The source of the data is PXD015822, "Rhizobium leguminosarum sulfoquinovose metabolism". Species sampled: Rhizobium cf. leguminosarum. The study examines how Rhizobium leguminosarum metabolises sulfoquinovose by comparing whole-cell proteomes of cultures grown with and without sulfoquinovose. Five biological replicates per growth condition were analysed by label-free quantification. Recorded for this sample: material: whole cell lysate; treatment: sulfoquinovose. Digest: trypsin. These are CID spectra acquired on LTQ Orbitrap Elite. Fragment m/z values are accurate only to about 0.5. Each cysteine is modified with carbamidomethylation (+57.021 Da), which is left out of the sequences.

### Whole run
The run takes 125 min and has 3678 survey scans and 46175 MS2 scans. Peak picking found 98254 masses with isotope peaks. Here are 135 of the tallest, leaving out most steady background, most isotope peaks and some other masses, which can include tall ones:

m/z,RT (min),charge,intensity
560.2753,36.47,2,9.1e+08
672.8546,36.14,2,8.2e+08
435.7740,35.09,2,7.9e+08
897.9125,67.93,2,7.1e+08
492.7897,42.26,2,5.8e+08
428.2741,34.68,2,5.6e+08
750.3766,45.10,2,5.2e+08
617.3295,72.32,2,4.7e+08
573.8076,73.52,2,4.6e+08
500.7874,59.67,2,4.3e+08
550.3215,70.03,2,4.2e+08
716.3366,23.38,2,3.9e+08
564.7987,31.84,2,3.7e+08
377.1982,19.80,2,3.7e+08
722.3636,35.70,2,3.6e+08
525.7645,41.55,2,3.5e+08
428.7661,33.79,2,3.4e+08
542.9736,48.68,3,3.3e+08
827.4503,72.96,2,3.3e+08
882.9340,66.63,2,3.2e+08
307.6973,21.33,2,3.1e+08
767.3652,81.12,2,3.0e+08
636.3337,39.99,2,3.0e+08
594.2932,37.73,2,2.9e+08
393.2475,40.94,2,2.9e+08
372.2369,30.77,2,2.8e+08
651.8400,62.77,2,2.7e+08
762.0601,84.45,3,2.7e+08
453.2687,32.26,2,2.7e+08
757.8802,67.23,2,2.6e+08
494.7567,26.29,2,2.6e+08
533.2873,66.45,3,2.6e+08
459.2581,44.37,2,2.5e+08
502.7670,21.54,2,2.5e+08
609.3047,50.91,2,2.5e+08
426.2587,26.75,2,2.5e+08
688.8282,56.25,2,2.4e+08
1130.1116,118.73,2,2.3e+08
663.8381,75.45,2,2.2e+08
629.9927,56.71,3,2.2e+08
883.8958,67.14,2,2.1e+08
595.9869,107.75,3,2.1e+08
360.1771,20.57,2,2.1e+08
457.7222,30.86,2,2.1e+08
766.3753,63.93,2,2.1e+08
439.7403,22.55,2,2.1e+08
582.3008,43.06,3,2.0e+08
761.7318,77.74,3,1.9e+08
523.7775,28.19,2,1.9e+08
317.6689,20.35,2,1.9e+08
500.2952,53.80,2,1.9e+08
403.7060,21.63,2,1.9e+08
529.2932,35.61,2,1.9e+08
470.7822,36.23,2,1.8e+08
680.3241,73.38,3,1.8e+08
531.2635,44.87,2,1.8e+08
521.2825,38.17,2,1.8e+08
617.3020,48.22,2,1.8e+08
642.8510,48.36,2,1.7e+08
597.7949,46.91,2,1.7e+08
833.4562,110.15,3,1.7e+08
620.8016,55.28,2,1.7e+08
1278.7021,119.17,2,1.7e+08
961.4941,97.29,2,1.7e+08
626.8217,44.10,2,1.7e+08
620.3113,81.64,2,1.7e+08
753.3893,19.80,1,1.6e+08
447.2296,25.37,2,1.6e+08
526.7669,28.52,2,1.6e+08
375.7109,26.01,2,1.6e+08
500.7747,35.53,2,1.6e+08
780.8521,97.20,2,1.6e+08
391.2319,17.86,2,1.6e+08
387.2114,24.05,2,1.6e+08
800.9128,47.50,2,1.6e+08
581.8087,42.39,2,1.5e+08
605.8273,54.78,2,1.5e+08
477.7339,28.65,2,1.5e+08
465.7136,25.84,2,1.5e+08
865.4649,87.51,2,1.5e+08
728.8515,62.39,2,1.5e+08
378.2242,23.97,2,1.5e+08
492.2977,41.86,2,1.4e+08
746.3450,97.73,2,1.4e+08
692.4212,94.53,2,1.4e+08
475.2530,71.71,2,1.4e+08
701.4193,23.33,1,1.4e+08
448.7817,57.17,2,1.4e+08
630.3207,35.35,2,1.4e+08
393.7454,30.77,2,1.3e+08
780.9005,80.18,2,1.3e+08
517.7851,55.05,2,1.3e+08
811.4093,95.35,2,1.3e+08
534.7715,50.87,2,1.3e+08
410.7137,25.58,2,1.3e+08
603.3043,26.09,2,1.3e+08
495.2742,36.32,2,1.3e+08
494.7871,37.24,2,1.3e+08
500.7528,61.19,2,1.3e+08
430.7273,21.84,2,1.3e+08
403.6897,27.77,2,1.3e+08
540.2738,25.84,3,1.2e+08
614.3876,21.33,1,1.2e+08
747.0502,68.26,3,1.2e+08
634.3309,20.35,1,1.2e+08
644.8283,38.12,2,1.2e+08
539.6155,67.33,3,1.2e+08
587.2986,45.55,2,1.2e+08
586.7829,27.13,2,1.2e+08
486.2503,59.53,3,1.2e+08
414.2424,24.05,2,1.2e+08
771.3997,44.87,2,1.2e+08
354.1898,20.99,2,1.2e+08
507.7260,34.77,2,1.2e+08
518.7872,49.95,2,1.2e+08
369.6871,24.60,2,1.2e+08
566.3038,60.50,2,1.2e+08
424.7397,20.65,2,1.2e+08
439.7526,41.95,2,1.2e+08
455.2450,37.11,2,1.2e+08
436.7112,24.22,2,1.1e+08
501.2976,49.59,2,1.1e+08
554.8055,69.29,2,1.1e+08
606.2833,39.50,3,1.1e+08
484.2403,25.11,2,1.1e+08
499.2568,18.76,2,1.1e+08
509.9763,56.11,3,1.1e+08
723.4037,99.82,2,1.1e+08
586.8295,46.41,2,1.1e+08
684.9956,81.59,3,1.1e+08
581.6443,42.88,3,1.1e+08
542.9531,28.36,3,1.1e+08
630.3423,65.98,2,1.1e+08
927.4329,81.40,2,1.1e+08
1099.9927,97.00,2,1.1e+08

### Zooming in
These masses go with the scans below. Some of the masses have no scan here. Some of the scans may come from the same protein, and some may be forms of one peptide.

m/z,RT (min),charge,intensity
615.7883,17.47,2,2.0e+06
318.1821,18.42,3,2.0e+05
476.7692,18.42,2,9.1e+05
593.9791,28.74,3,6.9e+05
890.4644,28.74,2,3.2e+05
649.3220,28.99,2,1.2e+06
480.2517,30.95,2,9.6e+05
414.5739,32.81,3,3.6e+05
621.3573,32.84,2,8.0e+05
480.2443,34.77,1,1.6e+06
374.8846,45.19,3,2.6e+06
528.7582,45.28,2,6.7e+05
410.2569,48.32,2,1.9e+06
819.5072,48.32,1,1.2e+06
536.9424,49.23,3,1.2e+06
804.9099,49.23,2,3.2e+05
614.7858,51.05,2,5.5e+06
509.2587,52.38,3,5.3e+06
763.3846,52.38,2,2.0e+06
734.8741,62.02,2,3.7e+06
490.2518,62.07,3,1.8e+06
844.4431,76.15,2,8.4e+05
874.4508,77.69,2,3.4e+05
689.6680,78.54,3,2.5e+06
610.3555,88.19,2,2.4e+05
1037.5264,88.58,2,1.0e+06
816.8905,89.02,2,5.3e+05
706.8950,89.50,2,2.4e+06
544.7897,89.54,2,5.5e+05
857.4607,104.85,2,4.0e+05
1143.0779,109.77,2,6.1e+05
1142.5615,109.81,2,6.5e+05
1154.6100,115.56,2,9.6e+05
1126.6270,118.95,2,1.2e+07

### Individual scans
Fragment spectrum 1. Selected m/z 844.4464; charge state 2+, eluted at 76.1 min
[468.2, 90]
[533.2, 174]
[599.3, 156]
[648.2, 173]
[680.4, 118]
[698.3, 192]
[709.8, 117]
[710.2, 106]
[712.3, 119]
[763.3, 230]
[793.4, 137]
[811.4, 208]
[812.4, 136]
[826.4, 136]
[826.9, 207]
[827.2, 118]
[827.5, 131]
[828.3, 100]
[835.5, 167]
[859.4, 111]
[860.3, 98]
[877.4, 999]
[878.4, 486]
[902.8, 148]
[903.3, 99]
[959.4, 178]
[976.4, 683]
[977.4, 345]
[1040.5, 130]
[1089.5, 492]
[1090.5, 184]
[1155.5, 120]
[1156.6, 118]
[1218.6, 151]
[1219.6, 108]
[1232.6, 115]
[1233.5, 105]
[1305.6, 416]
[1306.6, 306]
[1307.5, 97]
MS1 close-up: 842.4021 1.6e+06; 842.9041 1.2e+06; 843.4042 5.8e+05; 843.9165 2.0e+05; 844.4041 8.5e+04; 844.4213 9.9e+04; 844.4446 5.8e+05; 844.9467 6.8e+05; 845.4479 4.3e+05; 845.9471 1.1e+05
Peak annotations: [(533.2, "y_5"), (648.2, "y_6"), (763.3, "y_7"), (877.4, "y_8"), (976.4, "y_9"), (1089.5, "y_10"), (1218.6, "y_11"), (1305.6, "y_12"), (709.8, "y_13 2+"), (599.3, "b_6"), (712.3, "b_7"), (811.4, "b_8"), (1040.5, "b_10"), (1155.5, "b_11"), (859.4, "y_8-H2O"), (959.4, "y_9-NH3"), (793.4, "b_8-H2O"), (835.5, "precursor-H2O 2+"), (812.4, "b_8 iso1"), (878.4, "y_8 iso1"), (977.4, "y_9 iso1"), (1090.5, "y_10 iso1"), (1219.6, "y_11 iso1"), (1306.6, "y_12 iso1")]
Proposed peptide: IGVISELVNDDGTVTR [confident, 99%]

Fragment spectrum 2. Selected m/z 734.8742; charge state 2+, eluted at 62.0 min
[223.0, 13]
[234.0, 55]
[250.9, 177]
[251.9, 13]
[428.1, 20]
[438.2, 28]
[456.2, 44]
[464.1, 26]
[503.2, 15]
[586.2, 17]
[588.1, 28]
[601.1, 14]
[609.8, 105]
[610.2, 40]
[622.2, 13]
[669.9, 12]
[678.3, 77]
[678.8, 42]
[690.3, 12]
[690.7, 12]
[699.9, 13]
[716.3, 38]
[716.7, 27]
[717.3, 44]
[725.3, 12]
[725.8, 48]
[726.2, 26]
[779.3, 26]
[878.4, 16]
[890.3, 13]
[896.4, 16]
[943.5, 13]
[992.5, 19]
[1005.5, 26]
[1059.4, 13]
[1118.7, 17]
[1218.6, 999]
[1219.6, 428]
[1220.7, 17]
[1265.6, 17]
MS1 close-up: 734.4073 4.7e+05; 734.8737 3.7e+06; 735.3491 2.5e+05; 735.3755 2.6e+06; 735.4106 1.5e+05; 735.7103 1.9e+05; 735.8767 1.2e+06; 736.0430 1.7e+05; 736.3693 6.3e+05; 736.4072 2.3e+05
Peak annotations: [(464.1, "y_4"), (779.3, "y_7"), (1218.6, "y_11"), (609.8, "y_11 2+"), (678.3, "y_12 2+"), (250.9, "b_2"), (1005.5, "b_9"), (1265.6, "b_11"), (725.8, "precursor-H2O 2+"), (1219.6, "y_11 iso1")]
Proposed peptide: LHPENVAEDLFGK [confident, 99%]

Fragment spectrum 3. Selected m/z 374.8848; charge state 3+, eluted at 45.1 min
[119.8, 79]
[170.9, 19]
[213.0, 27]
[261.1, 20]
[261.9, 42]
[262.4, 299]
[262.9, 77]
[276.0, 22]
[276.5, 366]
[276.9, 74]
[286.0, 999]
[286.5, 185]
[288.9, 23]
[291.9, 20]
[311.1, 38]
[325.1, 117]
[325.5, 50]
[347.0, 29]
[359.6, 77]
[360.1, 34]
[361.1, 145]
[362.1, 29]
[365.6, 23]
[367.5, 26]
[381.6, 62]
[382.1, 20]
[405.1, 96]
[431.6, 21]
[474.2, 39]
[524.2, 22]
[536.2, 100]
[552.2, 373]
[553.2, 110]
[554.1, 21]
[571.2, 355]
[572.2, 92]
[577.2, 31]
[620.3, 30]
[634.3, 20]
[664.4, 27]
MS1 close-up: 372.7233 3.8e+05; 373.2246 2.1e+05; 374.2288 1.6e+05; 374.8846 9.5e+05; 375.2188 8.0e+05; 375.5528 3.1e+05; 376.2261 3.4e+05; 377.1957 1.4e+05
Peak annotations: [(261.9, "y_2"), (361.1, "y_3"), (474.2, "y_4"), (571.2, "y_5"), (286.0, "y_5 2+"), (359.6, "y_6 2+"), (291.9, "b_3"), (405.1, "b_4"), (552.2, "b_5"), (276.5, "b_5 2+"), (325.1, "b_6 2+"), (381.6, "b_7 2+"), (362.1, "y_3 iso1"), (553.2, "b_5 iso1"), (572.2, "y_5 iso1")]
Proposed peptide: PGHIFPLVSR [confident, 99%]

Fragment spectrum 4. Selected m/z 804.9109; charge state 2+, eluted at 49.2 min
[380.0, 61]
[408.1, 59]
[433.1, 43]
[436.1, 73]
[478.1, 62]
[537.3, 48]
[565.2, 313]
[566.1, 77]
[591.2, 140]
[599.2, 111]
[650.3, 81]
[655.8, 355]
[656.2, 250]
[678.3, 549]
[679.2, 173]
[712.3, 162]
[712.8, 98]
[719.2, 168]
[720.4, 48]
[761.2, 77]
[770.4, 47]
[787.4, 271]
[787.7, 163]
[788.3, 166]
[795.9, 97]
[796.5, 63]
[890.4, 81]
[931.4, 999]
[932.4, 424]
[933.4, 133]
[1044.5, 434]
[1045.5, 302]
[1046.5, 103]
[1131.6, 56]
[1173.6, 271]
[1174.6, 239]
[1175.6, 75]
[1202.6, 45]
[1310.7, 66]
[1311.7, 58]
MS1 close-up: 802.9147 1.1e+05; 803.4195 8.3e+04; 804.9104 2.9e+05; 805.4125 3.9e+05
Peak annotations: [(478.1, "y_4"), (591.2, "y_5"), (719.2, "y_6"), (931.4, "y_8"), (1044.5, "y_9"), (1173.6, "y_10"), (1310.7, "y_11"), (655.8, "y_11 2+"), (712.3, "y_12 2+"), (436.1, "b_4"), (565.2, "b_5"), (678.3, "b_6"), (890.4, "b_8"), (1131.6, "b_10"), (1202.6, "b_11"), (408.1, "a_4"), (537.3, "a_5"), (650.3, "a_6"), (795.9, "precursor-H2O 2+"), (566.1, "b_5 iso1"), (679.2, "b_6 iso1"), (932.4, "y_8 iso1"), (1045.5, "y_9 iso1"), (1174.6, "y_10 iso1"), (1311.7, "y_11 iso1")]
Proposed peptide: GQLHELPDQLATMR [confident, 99%]

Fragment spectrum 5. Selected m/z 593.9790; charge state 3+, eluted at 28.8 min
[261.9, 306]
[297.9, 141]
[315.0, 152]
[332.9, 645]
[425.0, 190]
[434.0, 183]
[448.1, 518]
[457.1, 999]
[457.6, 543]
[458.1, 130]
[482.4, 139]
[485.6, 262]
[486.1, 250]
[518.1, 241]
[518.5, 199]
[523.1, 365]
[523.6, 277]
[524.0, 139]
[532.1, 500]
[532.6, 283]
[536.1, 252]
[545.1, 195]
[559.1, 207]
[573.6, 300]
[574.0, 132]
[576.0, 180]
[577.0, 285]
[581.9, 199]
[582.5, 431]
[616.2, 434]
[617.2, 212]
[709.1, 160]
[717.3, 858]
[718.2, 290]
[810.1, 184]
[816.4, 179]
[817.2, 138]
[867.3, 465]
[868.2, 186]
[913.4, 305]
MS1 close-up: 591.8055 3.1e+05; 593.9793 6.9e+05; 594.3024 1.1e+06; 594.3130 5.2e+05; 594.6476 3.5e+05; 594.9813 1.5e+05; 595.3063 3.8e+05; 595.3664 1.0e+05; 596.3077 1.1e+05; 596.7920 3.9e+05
Peak annotations: [(545.1, "y_5"), (616.2, "y_6"), (717.3, "y_7"), (816.4, "y_8"), (913.4, "y_9"), (457.1, "y_9 2+"), (485.6, "y_10 2+"), (536.1, "y_11 2+"), (518.5, "y_15 3+"), (709.1, "b_6"), (810.1, "b_7"), (867.3, "b_8"), (434.0, "b_8 2+"), (532.1, "b_10 2+"), (582.5, "b_11 2+"), (617.2, "y_6 iso1"), (718.2, "y_7 iso1"), (868.2, "b_8 iso1")]
Proposed peptide: INHQSETGPVTAEVVAK [confident, 99%]

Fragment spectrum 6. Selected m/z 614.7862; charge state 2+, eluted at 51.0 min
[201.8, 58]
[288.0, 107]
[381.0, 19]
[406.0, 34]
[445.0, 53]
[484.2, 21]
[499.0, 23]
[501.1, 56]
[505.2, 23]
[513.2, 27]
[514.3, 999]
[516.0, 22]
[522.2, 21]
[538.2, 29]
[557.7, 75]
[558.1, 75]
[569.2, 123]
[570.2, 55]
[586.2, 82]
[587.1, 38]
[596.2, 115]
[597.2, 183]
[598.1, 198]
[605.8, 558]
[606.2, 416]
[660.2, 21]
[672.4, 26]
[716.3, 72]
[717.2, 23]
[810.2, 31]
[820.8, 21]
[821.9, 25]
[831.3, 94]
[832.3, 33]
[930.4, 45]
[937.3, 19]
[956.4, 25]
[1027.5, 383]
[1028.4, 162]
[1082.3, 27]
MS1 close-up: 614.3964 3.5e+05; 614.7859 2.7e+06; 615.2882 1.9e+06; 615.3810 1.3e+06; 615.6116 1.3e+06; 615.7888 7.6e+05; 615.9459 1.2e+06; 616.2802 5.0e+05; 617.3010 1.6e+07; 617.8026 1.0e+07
Peak annotations: [(406.0, "y_3"), (569.2, "y_4"), (716.3, "y_5"), (831.3, "y_6"), (930.4, "y_7"), (1027.5, "y_8"), (514.3, "y_8 2+"), (557.7, "y_9 2+"), (513.2, "b_5"), (660.2, "b_6"), (1082.3, "b_9"), (505.2, "y_8-H2O 2+"), (381.0, "b_4-NH3"), (937.3, "b_8-NH3"), (605.8, "precursor-H2O 2+"), (570.2, "y_4 iso1"), (717.2, "y_5 iso1"), (832.3, "y_6 iso1"), (1028.4, "y_8 iso1")]
Proposed peptide: NSPVDFYMQK [confident, 99%]

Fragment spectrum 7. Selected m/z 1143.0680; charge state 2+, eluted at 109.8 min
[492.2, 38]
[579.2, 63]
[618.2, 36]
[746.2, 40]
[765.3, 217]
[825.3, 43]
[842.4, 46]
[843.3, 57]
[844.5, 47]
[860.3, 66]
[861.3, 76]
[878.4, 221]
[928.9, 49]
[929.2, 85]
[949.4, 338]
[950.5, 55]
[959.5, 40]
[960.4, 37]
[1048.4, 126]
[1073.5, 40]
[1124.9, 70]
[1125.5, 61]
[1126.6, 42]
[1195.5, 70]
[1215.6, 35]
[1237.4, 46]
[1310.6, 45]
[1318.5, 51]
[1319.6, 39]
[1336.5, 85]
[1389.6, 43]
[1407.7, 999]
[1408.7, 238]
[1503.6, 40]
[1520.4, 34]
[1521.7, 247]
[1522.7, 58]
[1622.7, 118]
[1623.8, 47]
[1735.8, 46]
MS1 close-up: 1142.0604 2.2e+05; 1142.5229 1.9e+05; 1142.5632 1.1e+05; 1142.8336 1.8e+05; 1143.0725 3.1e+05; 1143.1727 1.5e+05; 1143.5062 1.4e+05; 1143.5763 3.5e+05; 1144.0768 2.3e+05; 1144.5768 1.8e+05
Peak annotations: [(492.2, "y_4"), (579.2, "y_5"), (765.3, "y_7"), (949.4, "y_9"), (1048.4, "y_10"), (1195.5, "y_11"), (1310.6, "y_12"), (1407.7, "y_13"), (1521.7, "y_14"), (1622.7, "y_15"), (1735.8, "y_16"), (1237.4, "b_11"), (1336.5, "b_12"), (746.2, "b_7-H2O"), (860.3, "b_8-H2O"), (861.3, "b_8-NH3"), (1073.5, "b_10-NH3"), (1318.5, "b_12-H2O"), (878.4, "b_8 or y_8"), (950.5, "y_9 iso1"), (1408.7, "y_13 iso1"), (1522.7, "y_14 iso1"), (1623.8, "y_15 iso1")]
Proposed peptide: YLGSELTNPDFVALGESFGIR [fairly confident, 90%]

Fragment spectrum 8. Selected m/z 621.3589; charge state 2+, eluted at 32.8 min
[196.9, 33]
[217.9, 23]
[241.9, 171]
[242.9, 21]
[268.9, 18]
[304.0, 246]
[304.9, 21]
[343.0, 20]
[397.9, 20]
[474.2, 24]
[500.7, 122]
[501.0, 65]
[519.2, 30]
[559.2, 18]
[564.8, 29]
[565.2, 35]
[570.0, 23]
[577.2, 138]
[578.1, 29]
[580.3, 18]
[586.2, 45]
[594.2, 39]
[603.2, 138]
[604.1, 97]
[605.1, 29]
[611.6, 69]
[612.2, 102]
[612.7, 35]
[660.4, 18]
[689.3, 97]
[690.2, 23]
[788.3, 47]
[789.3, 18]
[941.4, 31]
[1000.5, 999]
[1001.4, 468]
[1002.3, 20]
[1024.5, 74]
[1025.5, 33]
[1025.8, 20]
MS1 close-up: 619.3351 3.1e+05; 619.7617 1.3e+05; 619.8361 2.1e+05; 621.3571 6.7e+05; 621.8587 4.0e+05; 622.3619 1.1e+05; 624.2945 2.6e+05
Peak annotations: [(217.9, "y_2"), (519.2, "y_5"), (689.3, "y_7"), (788.3, "y_8"), (1000.5, "y_10"), (500.7, "y_10 2+"), (564.8, "y_11 2+"), (241.9, "b_2"), (1024.5, "b_10"), (612.2, "precursor-H2O 2+"), (690.2, "y_7 iso1"), (789.3, "y_8 iso1"), (1001.4, "y_10 iso1"), (1025.5, "b_10 iso1")]
Proposed peptide: LKPDVGIVSDAK [confident, 99%]

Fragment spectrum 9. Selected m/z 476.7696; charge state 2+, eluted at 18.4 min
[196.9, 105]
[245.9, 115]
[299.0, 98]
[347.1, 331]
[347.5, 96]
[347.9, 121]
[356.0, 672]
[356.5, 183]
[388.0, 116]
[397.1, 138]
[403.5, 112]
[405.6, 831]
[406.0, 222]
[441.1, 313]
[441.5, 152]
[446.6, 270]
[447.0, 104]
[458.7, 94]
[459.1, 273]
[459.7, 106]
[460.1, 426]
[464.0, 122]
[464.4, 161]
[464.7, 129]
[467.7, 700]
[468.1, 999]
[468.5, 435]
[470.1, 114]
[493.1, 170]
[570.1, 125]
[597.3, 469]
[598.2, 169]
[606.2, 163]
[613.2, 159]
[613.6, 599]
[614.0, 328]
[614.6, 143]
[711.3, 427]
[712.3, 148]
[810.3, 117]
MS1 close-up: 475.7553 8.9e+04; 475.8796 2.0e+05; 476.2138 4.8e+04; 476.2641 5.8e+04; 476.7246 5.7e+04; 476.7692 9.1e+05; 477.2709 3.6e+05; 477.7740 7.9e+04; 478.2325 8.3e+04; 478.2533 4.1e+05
Peak annotations: [(245.9, "y_2"), (347.1, "y_3"), (460.1, "y_4"), (597.3, "y_5"), (299.0, "y_5 2+"), (711.3, "y_6"), (810.3, "y_7"), (405.6, "y_7 2+"), (441.1, "y_8 2+"), (493.1, "b_5"), (606.2, "b_6"), (356.0, "b_4 or y_6 2+"), (468.1, "precursor-H2O 2+"), (598.2, "y_5 iso1"), (712.3, "y_6 iso1")]
Proposed peptide: AAVNHLTAR [confident, 99%]

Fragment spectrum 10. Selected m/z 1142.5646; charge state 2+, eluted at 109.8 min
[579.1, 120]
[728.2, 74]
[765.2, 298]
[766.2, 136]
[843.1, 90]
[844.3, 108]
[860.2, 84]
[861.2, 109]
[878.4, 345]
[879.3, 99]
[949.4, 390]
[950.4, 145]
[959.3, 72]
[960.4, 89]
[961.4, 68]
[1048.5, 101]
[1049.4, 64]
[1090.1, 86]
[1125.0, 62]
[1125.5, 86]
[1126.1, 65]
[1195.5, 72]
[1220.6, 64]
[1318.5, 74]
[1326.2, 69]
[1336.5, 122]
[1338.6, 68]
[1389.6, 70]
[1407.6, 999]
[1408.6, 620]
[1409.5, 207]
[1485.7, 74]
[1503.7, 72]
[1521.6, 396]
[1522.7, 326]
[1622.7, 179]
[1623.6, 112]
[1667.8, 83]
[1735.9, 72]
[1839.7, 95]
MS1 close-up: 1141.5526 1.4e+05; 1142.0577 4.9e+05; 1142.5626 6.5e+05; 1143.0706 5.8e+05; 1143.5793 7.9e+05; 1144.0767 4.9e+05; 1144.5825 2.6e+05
Peak annotations: none
Proposed peptide: no confident match

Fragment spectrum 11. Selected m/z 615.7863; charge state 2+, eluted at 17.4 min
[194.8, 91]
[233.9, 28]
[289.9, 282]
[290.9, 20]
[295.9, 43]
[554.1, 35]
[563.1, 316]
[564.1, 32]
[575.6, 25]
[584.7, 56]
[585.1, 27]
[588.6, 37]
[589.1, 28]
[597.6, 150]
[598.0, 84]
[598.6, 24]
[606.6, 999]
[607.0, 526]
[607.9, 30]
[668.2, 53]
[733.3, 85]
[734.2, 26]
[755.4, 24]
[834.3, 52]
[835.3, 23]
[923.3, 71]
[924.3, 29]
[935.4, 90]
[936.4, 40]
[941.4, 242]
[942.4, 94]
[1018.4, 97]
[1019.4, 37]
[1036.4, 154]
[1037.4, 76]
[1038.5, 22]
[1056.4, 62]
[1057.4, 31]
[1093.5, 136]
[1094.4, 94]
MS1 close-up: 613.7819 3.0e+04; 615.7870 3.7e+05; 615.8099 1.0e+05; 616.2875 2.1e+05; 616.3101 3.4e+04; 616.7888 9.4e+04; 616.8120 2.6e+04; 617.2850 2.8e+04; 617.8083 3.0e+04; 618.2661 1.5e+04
Peak annotations: [(289.9, "y_2"), (563.1, "y_5"), (733.3, "y_7"), (834.3, "y_8"), (935.4, "y_9"), (1036.4, "y_10"), (1093.5, "y_11"), (194.8, "b_2"), (668.2, "b_7"), (755.4, "b_8"), (941.4, "b_10"), (1056.4, "b_11"), (1018.4, "y_10-H2O"), (923.3, "b_10-H2O"), (606.6, "precursor-H2O 2+"), (564.1, "y_5 iso1"), (734.2, "y_7 iso1"), (835.3, "y_8 iso1"), (924.3, "b_10-H2O iso1"), (936.4, "y_9 iso1"), (942.4, "b_10 iso1"), (1037.4, "y_10 iso1"), (1057.4, "b_11 iso1"), (1094.4, "y_11 iso1")]
Proposed peptide: HGTTTGISADDR [confident, 99%]

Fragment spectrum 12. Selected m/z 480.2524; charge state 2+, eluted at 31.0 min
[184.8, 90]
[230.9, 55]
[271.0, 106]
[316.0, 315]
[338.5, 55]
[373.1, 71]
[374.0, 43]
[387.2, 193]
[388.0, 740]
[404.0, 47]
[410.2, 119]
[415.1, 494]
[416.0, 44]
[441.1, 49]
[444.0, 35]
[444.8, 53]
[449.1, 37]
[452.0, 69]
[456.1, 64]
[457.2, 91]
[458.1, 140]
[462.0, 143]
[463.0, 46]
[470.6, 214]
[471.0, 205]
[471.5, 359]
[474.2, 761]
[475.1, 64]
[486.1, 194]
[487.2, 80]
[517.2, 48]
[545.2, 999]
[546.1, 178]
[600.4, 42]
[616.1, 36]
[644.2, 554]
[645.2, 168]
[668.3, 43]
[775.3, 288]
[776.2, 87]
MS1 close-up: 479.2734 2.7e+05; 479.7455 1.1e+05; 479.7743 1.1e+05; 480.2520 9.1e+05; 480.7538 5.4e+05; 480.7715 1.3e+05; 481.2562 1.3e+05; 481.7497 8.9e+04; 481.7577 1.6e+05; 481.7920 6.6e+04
Peak annotations: [(474.2, "y_4"), (545.2, "y_5"), (644.2, "y_6"), (775.3, "y_7"), (388.0, "y_7 2+"), (444.8, "y_8 2+"), (184.8, "b_2"), (316.0, "b_3"), (415.1, "b_4"), (486.1, "b_5"), (456.1, "y_4-H2O"), (471.5, "precursor-H2O 2+"), (416.0, "b_4 iso1"), (475.1, "y_4 iso1"), (487.2, "b_5 iso1"), (546.1, "y_5 iso1"), (645.2, "y_6 iso1"), (776.2, "y_7 iso1")]
Proposed peptide: ALMVAPSDR [confident, 98%]

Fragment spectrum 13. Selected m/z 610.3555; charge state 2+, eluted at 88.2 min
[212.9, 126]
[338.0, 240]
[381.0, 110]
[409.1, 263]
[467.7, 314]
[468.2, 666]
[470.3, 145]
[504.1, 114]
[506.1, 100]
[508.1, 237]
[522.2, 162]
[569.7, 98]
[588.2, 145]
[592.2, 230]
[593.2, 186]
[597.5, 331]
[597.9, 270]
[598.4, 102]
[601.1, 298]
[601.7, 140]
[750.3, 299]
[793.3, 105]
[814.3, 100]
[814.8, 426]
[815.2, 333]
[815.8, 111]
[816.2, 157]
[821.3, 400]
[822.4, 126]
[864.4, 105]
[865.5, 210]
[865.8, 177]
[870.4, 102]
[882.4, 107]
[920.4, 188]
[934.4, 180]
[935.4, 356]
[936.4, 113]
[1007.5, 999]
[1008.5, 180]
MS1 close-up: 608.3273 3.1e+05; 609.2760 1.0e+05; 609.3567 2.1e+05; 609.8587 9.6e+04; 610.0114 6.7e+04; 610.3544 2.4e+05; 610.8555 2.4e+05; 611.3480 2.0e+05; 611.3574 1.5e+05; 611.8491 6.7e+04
Peak annotations: [(338.0, "y_2"), (409.1, "y_3"), (522.2, "y_4"), (750.3, "y_6"), (821.3, "y_7"), (920.4, "y_8"), (1007.5, "y_9"), (212.9, "b_2"), (470.3, "b_5"), (882.4, "b_9"), (793.3, "b_8-H2O"), (864.4, "b_9-H2O"), (504.1, "y_4-H2O or y_9 2+"), (822.4, "y_7 iso1"), (1008.5, "y_9 iso1")]
Proposed peptide: LVSVADLIAYR [confident, 99%]

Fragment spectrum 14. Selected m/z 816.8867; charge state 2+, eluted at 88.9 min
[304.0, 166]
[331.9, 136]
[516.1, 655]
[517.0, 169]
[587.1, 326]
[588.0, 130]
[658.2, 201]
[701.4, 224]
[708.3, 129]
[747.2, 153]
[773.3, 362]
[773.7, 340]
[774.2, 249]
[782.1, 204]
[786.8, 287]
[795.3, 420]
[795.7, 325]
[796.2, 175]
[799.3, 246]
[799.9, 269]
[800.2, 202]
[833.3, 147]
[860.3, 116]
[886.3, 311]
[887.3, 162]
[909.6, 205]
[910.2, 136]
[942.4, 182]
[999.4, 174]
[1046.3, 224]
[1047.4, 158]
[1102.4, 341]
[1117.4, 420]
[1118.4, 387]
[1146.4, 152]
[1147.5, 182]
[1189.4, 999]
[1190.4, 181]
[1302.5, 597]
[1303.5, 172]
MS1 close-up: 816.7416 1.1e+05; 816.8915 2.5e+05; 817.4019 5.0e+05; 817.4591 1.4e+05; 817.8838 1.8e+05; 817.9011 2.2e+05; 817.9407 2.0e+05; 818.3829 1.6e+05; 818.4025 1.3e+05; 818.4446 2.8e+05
Peak annotations: [(304.0, "y_2"), (516.1, "y_4"), (587.1, "y_5"), (658.2, "y_6"), (773.3, "y_7"), (886.3, "y_8"), (999.4, "y_9"), (1146.4, "y_10"), (747.2, "b_6"), (860.3, "b_7"), (1046.3, "b_9"), (1117.4, "b_10"), (517.0, "y_4 iso1"), (588.0, "y_5 iso1"), (887.3, "y_8 iso1"), (1047.4, "b_9 iso1")]
Proposed peptide: EDLEFILDAAPDER [confident, 99%]

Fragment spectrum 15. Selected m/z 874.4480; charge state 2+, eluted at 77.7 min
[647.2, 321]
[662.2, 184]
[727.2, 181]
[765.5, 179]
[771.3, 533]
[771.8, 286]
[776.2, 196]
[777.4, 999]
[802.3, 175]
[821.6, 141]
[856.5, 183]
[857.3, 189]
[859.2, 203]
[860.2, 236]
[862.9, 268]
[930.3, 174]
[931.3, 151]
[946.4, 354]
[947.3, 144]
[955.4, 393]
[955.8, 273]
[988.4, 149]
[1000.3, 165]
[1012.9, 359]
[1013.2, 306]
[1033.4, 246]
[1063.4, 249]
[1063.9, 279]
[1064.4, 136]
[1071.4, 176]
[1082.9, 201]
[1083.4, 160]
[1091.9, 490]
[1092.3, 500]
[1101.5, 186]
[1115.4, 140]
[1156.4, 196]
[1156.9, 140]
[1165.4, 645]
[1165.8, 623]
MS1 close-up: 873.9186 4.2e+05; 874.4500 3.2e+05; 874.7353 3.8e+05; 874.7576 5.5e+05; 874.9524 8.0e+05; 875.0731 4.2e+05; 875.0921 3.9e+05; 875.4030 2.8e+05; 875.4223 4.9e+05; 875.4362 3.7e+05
Peak annotations: [(647.2, "y_5"), (946.4, "y_8"), (1033.4, "y_9"), (802.3, "b_8"), (859.2, "b_9"), (988.4, "b_10"), (1101.5, "b_11"), (1083.4, "b_11-H2O"), (947.3, "y_8 iso1")]
Proposed peptide: NFAVVALSGELTQNER [fairly confident, 90%]

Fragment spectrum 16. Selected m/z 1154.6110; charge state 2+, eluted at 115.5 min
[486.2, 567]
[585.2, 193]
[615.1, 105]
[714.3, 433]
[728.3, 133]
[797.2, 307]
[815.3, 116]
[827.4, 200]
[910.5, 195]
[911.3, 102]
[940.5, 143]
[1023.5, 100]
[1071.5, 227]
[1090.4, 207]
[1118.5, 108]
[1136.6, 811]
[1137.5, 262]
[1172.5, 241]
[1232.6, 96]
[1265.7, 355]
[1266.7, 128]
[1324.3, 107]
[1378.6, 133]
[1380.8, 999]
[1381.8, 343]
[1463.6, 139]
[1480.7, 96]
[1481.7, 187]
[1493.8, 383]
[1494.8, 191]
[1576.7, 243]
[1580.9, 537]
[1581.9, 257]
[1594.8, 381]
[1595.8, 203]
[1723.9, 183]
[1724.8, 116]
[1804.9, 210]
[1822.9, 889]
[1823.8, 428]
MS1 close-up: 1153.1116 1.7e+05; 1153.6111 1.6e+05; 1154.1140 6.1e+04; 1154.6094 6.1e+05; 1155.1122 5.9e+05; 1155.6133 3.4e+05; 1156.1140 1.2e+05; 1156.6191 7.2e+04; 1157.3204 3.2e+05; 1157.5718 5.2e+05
Peak annotations: [(486.2, "y_4"), (585.2, "y_5"), (714.3, "y_6"), (827.4, "y_7"), (940.5, "y_8"), (1136.6, "y_10"), (1265.7, "y_11"), (1380.8, "y_12"), (1493.8, "y_13"), (1580.9, "y_14"), (615.1, "b_6"), (728.3, "b_7"), (815.3, "b_8"), (1172.5, "b_11"), (1481.7, "b_14"), (1594.8, "b_15"), (1723.9, "b_16"), (1822.9, "b_17"), (797.2, "b_8-H2O"), (910.5, "b_9-H2O"), (1463.6, "b_14-H2O"), (1576.7, "b_15-H2O"), (1804.9, "b_17-H2O"), (911.3, "b_9-H2O iso1"), (1137.5, "y_10 iso1"), (1266.7, "y_11 iso1"), (1381.8, "y_12 iso1"), (1494.8, "y_13 iso1"), (1581.9, "y_14 iso1"), (1595.8, "b_15 iso1"), (1724.8, "b_16 iso1"), (1823.8, "b_17 iso1")]
Proposed peptide: DAIEDALSLDEPVLIEVPIEK [confident, 99%]

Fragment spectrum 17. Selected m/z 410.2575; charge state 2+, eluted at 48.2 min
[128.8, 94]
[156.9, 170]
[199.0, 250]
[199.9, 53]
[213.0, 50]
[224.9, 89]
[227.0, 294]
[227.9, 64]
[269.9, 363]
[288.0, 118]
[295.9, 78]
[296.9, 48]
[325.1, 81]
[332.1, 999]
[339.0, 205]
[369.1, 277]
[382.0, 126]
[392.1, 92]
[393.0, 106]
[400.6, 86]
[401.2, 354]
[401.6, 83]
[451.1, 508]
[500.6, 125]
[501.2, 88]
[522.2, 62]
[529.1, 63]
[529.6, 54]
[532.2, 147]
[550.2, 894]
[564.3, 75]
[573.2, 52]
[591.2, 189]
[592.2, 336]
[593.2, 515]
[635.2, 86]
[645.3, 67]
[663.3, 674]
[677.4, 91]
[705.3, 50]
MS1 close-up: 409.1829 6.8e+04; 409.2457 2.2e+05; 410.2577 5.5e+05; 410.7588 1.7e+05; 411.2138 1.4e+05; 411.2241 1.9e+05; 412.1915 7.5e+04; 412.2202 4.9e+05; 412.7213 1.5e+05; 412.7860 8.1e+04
Peak annotations: [(288.0, "y_2"), (451.1, "y_3"), (550.2, "y_4"), (663.3, "y_5"), (332.1, "y_5 2+"), (269.9, "b_3"), (369.1, "b_4"), (532.2, "b_5"), (645.3, "b_6"), (128.8, "a_2"), (401.2, "precursor-H2O 2+")]
Proposed peptide: GVIVYLR [confident, 99%]

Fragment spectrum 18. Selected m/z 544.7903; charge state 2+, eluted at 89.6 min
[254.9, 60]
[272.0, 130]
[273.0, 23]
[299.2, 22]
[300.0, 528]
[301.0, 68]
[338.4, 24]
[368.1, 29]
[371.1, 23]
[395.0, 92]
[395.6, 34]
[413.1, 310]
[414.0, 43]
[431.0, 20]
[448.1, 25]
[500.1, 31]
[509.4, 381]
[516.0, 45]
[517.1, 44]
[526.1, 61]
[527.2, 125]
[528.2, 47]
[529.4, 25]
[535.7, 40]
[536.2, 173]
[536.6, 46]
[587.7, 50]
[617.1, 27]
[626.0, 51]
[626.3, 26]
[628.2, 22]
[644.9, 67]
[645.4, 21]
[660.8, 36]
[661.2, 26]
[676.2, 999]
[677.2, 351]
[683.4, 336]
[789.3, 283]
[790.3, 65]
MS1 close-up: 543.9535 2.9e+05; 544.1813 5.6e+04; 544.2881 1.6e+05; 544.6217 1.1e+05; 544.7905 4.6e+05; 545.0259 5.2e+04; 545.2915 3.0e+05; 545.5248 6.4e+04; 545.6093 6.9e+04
Peak annotations: [(448.1, "y_3"), (676.2, "y_5"), (789.3, "y_6"), (300.0, "b_2"), (413.1, "b_3"), (272.0, "a_2"), (395.0, "b_3-H2O or y_6 2+"), (414.0, "b_3 iso1"), (677.2, "y_5 iso1"), (790.3, "y_6 iso1")]
Proposed peptide: WLIPMLCR [leaning, 75%]

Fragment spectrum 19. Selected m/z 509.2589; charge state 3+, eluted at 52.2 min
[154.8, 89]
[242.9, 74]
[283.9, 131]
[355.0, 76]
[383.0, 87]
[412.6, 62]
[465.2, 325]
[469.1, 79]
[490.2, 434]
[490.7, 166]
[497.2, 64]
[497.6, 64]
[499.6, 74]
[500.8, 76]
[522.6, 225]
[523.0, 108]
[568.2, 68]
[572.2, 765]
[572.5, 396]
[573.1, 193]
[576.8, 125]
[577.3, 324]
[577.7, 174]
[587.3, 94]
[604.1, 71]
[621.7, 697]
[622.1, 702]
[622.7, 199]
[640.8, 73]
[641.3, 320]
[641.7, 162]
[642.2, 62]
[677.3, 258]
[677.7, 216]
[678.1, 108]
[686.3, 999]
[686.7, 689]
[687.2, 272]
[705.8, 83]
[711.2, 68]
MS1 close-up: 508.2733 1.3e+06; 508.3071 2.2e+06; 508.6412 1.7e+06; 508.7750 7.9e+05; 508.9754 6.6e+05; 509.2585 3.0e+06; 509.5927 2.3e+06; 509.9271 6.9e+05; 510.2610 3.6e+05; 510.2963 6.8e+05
Peak annotations: [(711.2, "y_6"), (465.2, "y_8 2+"), (522.6, "y_9 2+"), (572.2, "y_10 2+"), (622.1, "y_11 2+"), (686.3, "y_12 2+"), (283.9, "b_3"), (383.0, "b_4 or y_7-H2O 2+")]
Proposed peptide: GPEVVDFAEQHGLK [fairly confident, 90%]

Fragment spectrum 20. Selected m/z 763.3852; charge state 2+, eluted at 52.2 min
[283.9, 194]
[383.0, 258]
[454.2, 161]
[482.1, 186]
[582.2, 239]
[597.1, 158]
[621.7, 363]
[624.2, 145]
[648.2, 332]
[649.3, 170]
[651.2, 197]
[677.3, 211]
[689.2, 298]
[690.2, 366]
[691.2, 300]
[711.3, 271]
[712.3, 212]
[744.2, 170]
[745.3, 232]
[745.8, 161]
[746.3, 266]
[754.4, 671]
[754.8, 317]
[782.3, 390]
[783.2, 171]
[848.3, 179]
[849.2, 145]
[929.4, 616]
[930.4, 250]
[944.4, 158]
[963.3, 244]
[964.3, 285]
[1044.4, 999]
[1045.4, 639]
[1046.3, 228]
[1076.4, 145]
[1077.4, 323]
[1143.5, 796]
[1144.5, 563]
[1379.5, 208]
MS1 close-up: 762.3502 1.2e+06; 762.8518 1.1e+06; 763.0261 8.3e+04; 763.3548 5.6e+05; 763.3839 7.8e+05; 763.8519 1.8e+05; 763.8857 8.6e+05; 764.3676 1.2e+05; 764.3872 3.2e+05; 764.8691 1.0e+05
The same neutral mass as scan 19, in a different charge state and at about the same time. Recurring here: that scan's b_3, y_6 and y_11 2+.
Peak annotations: [(454.2, "y_4"), (582.2, "y_5"), (711.3, "y_6"), (782.3, "y_7"), (929.4, "y_8"), (1044.4, "y_9"), (1143.5, "y_10"), (621.7, "y_11 2+"), (283.9, "b_3"), (383.0, "b_4"), (482.1, "b_5"), (597.1, "b_6"), (744.2, "b_7"), (944.4, "b_9"), (1379.5, "b_13"), (690.2, "b_13 2+"), (677.3, "y_12-H2O 2+"), (754.4, "precursor-H2O 2+"), (783.2, "y_7 iso1"), (930.4, "y_8 iso1"), (1045.4, "y_9 iso1"), (1144.5, "y_10 iso1")]
Proposed peptide: GPEVVDFAEQHGLK [confident, 99%]

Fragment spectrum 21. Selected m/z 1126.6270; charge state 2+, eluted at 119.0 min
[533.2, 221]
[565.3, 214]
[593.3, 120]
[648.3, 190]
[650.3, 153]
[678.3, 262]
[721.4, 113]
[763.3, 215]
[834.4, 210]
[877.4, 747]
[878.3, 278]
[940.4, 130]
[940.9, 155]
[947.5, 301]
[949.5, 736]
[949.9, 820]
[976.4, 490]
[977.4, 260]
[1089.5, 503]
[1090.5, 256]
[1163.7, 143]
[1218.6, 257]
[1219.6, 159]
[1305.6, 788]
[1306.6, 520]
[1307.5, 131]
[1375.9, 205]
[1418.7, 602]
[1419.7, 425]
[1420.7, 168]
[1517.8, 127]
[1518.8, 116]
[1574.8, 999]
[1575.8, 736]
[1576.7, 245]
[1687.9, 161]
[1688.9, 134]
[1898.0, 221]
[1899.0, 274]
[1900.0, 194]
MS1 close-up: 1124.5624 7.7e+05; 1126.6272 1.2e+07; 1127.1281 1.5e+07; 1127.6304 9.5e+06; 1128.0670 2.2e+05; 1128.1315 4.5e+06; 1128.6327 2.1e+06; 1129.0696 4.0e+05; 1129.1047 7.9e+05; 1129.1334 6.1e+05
Against scan 1, the neutral mass is about 564.36 Da heavier. Shared peaks include scan 1's y_5, y_6, y_7, y_8, y_9, y_10, y_11 and y_12. Moved by the same mass: scan 1's b_6 to 1163.7 (b_12 here), b_8 to 1375.9 (b_14 here).
Peak annotations: [(533.2, "y_5"), (648.3, "y_6"), (763.3, "y_7"), (877.4, "y_8"), (976.4, "y_9"), (1089.5, "y_10"), (1218.6, "y_11"), (1305.6, "y_12"), (1418.7, "y_13"), (1517.8, "y_14"), (1574.8, "y_15"), (1687.9, "y_16"), (1898.0, "y_18"), (949.9, "y_18 2+"), (565.3, "b_6"), (678.3, "b_7"), (834.4, "b_9"), (947.5, "b_10"), (1163.7, "b_12"), (1375.9, "b_14"), (940.4, "y_18-H2O 2+"), (650.3, "a_7"), (878.3, "y_8 iso1"), (977.4, "y_9 iso1"), (1090.5, "y_10 iso1"), (1219.6, "y_11 iso1"), (1306.6, "y_12 iso1"), (1419.7, "y_13 iso1"), (1518.8, "y_14 iso1"), (1575.8, "y_15 iso1"), (1688.9, "y_16 iso1"), (1899.0, "y_18 iso1")]
Proposed peptide: LAGLPLIGVISELVNDDGTVTR [confident, 99%]

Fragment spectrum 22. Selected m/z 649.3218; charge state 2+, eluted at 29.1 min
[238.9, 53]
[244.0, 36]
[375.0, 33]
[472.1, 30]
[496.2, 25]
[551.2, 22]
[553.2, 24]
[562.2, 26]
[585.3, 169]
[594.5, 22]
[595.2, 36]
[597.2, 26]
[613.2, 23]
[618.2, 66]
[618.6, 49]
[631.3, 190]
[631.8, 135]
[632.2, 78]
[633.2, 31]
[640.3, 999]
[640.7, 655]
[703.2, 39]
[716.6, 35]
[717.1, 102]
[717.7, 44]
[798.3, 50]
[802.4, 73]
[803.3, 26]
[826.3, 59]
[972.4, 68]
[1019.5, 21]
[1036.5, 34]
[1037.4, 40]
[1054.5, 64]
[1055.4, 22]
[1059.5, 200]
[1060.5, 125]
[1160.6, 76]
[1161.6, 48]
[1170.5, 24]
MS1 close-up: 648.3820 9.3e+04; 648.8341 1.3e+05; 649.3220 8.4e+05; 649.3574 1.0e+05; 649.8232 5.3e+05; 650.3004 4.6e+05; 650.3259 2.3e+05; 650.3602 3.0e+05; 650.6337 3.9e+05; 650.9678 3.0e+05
Peak annotations: [(244.0, "y_2"), (375.0, "y_3"), (472.1, "y_4"), (703.2, "y_6"), (802.4, "y_7"), (972.4, "y_9"), (1059.5, "y_10"), (1160.6, "y_11"), (238.9, "b_2"), (496.2, "b_5"), (595.2, "b_6"), (826.3, "b_8"), (1054.5, "b_10"), (1036.5, "b_10-H2O"), (640.3, "precursor-H2O 2+"), (803.3, "y_7 iso1"), (1055.4, "b_10 iso1"), (1060.5, "y_10 iso1"), (1161.6, "y_11 iso1")]
Proposed peptide: HTSGIVCAPMPK [confident, 99%]

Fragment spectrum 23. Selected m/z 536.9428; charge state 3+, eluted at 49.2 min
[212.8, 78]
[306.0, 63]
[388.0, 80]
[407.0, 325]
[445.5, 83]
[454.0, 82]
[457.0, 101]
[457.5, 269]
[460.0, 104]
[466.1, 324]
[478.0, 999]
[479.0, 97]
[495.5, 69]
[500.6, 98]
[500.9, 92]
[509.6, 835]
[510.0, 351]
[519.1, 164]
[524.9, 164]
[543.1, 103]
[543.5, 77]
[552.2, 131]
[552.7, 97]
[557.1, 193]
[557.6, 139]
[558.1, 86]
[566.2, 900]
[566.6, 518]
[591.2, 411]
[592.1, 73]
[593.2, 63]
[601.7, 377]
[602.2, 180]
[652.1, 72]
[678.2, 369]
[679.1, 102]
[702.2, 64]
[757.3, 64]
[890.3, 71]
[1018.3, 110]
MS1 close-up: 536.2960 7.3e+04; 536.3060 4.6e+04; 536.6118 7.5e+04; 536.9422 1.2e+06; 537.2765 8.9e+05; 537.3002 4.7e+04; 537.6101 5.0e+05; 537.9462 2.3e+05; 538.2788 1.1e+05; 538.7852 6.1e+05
The same neutral mass as scan 4, in a different charge state and at about the same time. Recurring here: scan 4's b_6, b_8, y_4 and y_5.
Peak annotations: [(306.0, "y_2"), (407.0, "y_3"), (478.0, "y_4"), (591.2, "y_5"), (466.1, "y_8 2+"), (678.2, "b_6"), (388.0, "b_7 2+"), (890.3, "b_8"), (445.5, "b_8 2+"), (1018.3, "b_9"), (509.6, "b_9 2+"), (566.2, "b_10 2+"), (601.7, "b_11 2+"), (652.1, "b_12 2+"), (460.0, "y_4-H2O"), (702.2, "y_6-NH3"), (757.3, "b_7-H2O"), (500.6, "b_9-H2O 2+"), (557.1, "b_10-H2O 2+"), (457.5, "y_8-NH3 2+ or y_8-H2O 2+"), (479.0, "y_4 iso1"), (592.1, "y_5 iso1"), (679.1, "b_6 iso1")]
Proposed peptide: GQLHELPDQLATMR [confident, 99%]

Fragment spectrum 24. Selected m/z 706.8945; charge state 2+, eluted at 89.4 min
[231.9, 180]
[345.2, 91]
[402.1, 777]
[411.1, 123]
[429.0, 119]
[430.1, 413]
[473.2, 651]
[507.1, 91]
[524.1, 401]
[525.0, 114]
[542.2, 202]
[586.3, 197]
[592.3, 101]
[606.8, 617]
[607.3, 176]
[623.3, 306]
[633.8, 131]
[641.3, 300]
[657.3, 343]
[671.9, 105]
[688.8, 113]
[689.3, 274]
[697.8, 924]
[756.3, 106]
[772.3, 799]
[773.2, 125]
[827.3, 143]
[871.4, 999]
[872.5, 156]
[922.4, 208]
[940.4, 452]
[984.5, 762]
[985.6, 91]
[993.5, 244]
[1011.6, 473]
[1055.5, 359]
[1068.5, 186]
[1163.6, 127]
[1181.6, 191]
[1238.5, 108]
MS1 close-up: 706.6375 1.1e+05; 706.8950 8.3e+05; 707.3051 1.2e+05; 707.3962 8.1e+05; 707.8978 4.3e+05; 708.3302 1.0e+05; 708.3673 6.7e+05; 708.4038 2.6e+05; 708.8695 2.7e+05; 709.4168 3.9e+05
Peak annotations: [(345.2, "y_3"), (402.1, "y_4"), (473.2, "y_5"), (586.3, "y_6"), (657.3, "y_7"), (772.3, "y_8"), (871.4, "y_9"), (984.5, "y_10"), (1055.5, "y_11"), (592.3, "y_12 2+"), (429.0, "b_5"), (542.2, "b_6"), (641.3, "b_7"), (756.3, "b_8"), (827.3, "b_9"), (940.4, "b_10"), (1011.6, "b_11"), (1068.5, "b_12"), (1181.6, "b_13"), (1238.5, "b_14"), (633.8, "y_13-H2O 2+"), (411.1, "b_5-H2O"), (524.1, "b_6-H2O"), (623.3, "b_7-H2O"), (922.4, "b_10-H2O"), (993.5, "b_11-H2O"), (1163.6, "b_13-H2O"), (697.8, "precursor-H2O 2+"), (525.0, "b_6-H2O iso1"), (773.2, "y_8 iso1"), (872.5, "y_9 iso1"), (985.6, "y_10 iso1")]
Proposed peptide: AGTQALVDALAGLGR [confident, 99%]

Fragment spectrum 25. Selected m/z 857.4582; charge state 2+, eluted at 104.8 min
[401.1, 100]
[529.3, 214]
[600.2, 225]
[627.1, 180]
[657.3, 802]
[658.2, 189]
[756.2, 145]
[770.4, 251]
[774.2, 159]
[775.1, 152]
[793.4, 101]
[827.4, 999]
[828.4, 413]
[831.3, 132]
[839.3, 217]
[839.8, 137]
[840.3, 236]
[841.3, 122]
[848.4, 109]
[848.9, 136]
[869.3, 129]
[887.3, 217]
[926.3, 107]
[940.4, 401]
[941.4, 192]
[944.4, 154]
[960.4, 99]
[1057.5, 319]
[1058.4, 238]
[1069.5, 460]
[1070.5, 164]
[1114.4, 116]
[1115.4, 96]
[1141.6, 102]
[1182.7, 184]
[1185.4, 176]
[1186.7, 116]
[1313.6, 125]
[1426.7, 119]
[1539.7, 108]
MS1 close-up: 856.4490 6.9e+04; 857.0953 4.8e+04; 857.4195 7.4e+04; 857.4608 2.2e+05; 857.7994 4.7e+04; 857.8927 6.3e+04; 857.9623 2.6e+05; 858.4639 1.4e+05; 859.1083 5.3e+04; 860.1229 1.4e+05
Peak annotations: [(401.1, "y_3"), (529.3, "y_4"), (600.2, "y_5"), (657.3, "y_6"), (770.4, "y_7"), (827.4, "y_8"), (940.4, "y_9"), (1069.5, "y_10"), (1182.7, "y_11"), (793.4, "y_14 2+"), (774.2, "b_6"), (887.3, "b_7"), (944.4, "b_8"), (1057.5, "b_9"), (1114.4, "b_10"), (1185.4, "b_11"), (1313.6, "b_12"), (1426.7, "b_13"), (1539.7, "b_14"), (627.1, "b_5-H2O"), (756.2, "b_6-H2O"), (869.3, "b_7-H2O"), (926.3, "b_8-H2O"), (848.4, "precursor-H2O 2+"), (658.2, "y_6 iso1"), (828.4, "y_8 iso1"), (941.4, "y_9 iso1"), (1058.4, "b_9 iso1"), (1070.5, "y_10 iso1"), (1115.4, "b_10 iso1")]
Proposed peptide: ESEWLEIGLGAQILR [confident, 99%]

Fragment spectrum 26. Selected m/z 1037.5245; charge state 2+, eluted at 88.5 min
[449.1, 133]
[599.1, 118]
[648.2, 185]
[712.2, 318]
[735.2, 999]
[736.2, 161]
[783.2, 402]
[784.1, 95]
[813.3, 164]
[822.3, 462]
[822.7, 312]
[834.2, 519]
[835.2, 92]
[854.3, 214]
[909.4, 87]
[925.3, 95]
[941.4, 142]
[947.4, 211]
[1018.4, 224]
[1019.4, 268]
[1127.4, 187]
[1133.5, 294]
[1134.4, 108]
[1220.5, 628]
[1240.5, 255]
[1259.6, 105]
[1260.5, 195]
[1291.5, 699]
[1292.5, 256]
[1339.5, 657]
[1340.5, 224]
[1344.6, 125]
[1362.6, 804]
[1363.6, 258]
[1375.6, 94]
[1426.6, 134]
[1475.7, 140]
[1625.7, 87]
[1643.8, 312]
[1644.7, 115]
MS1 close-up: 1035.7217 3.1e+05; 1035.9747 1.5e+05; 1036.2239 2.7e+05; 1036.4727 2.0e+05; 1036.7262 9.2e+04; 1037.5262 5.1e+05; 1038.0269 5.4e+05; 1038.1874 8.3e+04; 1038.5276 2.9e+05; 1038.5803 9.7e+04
Peak annotations: [(449.1, "y_5"), (648.2, "y_7"), (735.2, "y_8"), (834.2, "y_9"), (947.4, "y_10"), (1018.4, "y_11"), (1133.5, "y_12"), (1220.5, "y_13"), (1291.5, "y_14"), (1362.6, "y_15"), (1475.7, "y_16"), (1643.8, "y_18"), (822.3, "y_18 2+"), (599.1, "b_6"), (712.2, "b_7"), (783.2, "b_8"), (854.3, "b_9"), (941.4, "b_10"), (1127.4, "b_12"), (1240.5, "b_13"), (1339.5, "b_14"), (1426.6, "b_15"), (1344.6, "y_15-H2O"), (813.3, "y_18-H2O 2+"), (1625.7, "b_17 or y_18-H2O"), (736.2, "y_8 iso1"), (784.1, "b_8 iso1"), (835.2, "y_9 iso1"), (1134.4, "y_12 iso1"), (1292.5, "y_14 iso1"), (1340.5, "b_14 iso1"), (1363.6, "y_15 iso1"), (1644.7, "y_18 iso1")]
Proposed peptide: AMLDPALAASDALVSAQTGSGK [confident, 99%]

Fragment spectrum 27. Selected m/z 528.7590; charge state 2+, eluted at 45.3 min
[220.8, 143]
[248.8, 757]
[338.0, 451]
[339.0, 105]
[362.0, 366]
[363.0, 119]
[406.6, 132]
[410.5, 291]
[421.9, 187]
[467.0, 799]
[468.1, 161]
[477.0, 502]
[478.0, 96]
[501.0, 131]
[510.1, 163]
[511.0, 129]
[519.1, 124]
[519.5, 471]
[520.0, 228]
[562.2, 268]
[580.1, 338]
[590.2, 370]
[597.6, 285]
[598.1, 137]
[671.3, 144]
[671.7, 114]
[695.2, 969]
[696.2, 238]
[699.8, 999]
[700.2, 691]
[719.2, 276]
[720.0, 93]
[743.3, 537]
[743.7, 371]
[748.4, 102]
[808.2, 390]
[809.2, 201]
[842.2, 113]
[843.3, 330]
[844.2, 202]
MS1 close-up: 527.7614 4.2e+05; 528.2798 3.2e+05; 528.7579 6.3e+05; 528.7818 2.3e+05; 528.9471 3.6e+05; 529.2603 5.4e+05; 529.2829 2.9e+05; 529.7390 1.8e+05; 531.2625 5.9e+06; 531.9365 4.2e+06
Peak annotations: [(338.0, "y_2"), (467.0, "y_3"), (580.1, "y_4"), (695.2, "y_5"), (808.2, "y_6"), (248.8, "b_2"), (362.0, "b_3"), (477.0, "b_4"), (590.2, "b_5"), (719.2, "b_6"), (562.2, "y_4-H2O or a_5"), (519.5, "precursor-H2O 2+"), (363.0, "b_3 iso1"), (468.1, "y_3 iso1"), (478.0, "b_4 iso1"), (696.2, "y_5 iso1"), (720.0, "b_6 iso1"), (809.2, "y_6 iso1")]
Proposed peptide: (-17.03)-QHIDIEYR [confident, 99%]

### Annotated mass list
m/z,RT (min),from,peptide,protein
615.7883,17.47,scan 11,HGTTTGISADDR,ribB
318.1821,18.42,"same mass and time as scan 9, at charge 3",AAVNHLTAR,DEAD/DEAH box helicase (A0A154IAZ6)
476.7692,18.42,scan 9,AAVNHLTAR,DEAD/DEAH box helicase (A0A154IAZ6)
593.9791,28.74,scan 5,INHQSETGPVTAEVVAK,Acetolactate synthase-1/2/3 large subunit (A0A7Y2W3L4)
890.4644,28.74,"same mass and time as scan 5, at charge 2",INHQSETGPVTAEVVAK,Acetolactate synthase-1/2/3 large subunit (A0A7Y2W3L4)
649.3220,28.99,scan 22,HTSGIVCAPMPK,ribB
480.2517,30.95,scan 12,ALMVAPSDR,DEAD/DEAH box helicase (A0A154IAZ6)
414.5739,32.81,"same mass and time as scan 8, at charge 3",LKPDVGIVSDAK,Acetolactate synthase-1/2/3 large subunit (A0A7Y2W3L4)
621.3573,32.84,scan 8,LKPDVGIVSDAK,Acetolactate synthase-1/2/3 large subunit (A0A7Y2W3L4)
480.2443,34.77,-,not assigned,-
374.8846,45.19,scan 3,PGHIFPLVSR,ribB
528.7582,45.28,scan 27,(-17.03)-QHIDIEYR,DEAD/DEAH box helicase (A0A154IAZ6)
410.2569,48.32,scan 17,GVIVYLR,ribB
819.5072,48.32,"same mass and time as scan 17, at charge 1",GVIVYLR,ribB
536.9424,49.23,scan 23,GQLHELPDQLATMR,Acetolactate synthase-1/2/3 large subunit (A0A7Y2W3L4)
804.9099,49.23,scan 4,GQLHELPDQLATMR,Acetolactate synthase-1/2/3 large subunit (A0A7Y2W3L4)
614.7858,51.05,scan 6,NSPVDFYMQK,ribB
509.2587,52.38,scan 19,GPEVVDFAEQHGLK,ribB
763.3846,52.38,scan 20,GPEVVDFAEQHGLK,ribB
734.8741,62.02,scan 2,LHPENVAEDLFGK,ribB
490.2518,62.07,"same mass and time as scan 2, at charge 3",LHPENVAEDLFGK,ribB
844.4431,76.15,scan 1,IGVISELVNDDGTVTR,ribB
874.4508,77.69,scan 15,NFAVVALSGELTQNER,DEAD/DEAH box helicase (A0A154IAZ6)
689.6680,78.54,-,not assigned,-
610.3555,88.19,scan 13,LVSVADLIAYR,ribB
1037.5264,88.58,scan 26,AMLDPALAASDALVSAQTGSGK,DEAD/DEAH box helicase (A0A154IAZ6)
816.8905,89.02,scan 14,EDLEFILDAAPDER,DEAD/DEAH box helicase (A0A154IAZ6)
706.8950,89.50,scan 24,AGTQALVDALAGLGR,Acetolactate synthase-1/2/3 large subunit (A0A7Y2W3L4)
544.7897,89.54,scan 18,WLIPMLCR (uncertain),"DEAD/DEAH box helicase (A0A154IAZ6), if the peptide is right"
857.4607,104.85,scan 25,ESEWLEIGLGAQILR,ribB
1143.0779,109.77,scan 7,YLGSELTNPDFVALGESFGIR,Acetolactate synthase-1/2/3 large subunit (A0A7Y2W3L4)
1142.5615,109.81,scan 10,not assigned,-
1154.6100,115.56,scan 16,DAIEDALSLDEPVLIEVPIEK,Acetolactate synthase-1/2/3 large subunit (A0A7Y2W3L4)
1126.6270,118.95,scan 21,LAGLPLIGVISELVNDDGTVTR,ribB

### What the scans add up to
- Scans 1, 2, 3, 6, 11, 13, 17, 19, 20, 21, 22 and 25: 11 peptides of 3,4-dihydroxy-2-butanone 4-phosphate synthase (ribB, A0A7Y2RAE6, Rhizobium laguerreae). These scans cover residues 53-64, 95-106, 126-135, 155-201, 255-277, 284-290 and 320-334 of its 367 residues.
- Scans 4, 5, 7, 8, 16, 23 and 24: 6 peptides of Acetolactate synthase-1/2/3 large subunit (HLI17_02770, A0A7Y2W3L4, Rhizobium laguerreae). These scans cover residues 115-128, 137-153, 304-330, 473-493 and 505-525 of its 541 residues.
- Scans 9, 12, 14, 15, 26 and 27: 6 peptides of DEAD/DEAH box helicase (A4A59_30075, A0A154IAZ6, Rhizobium leguminosarum). These scans cover residues 29-50, 167-180, 215-231, 255-263 and 268-283 of its 656 residues. Scan 18 may belong here too.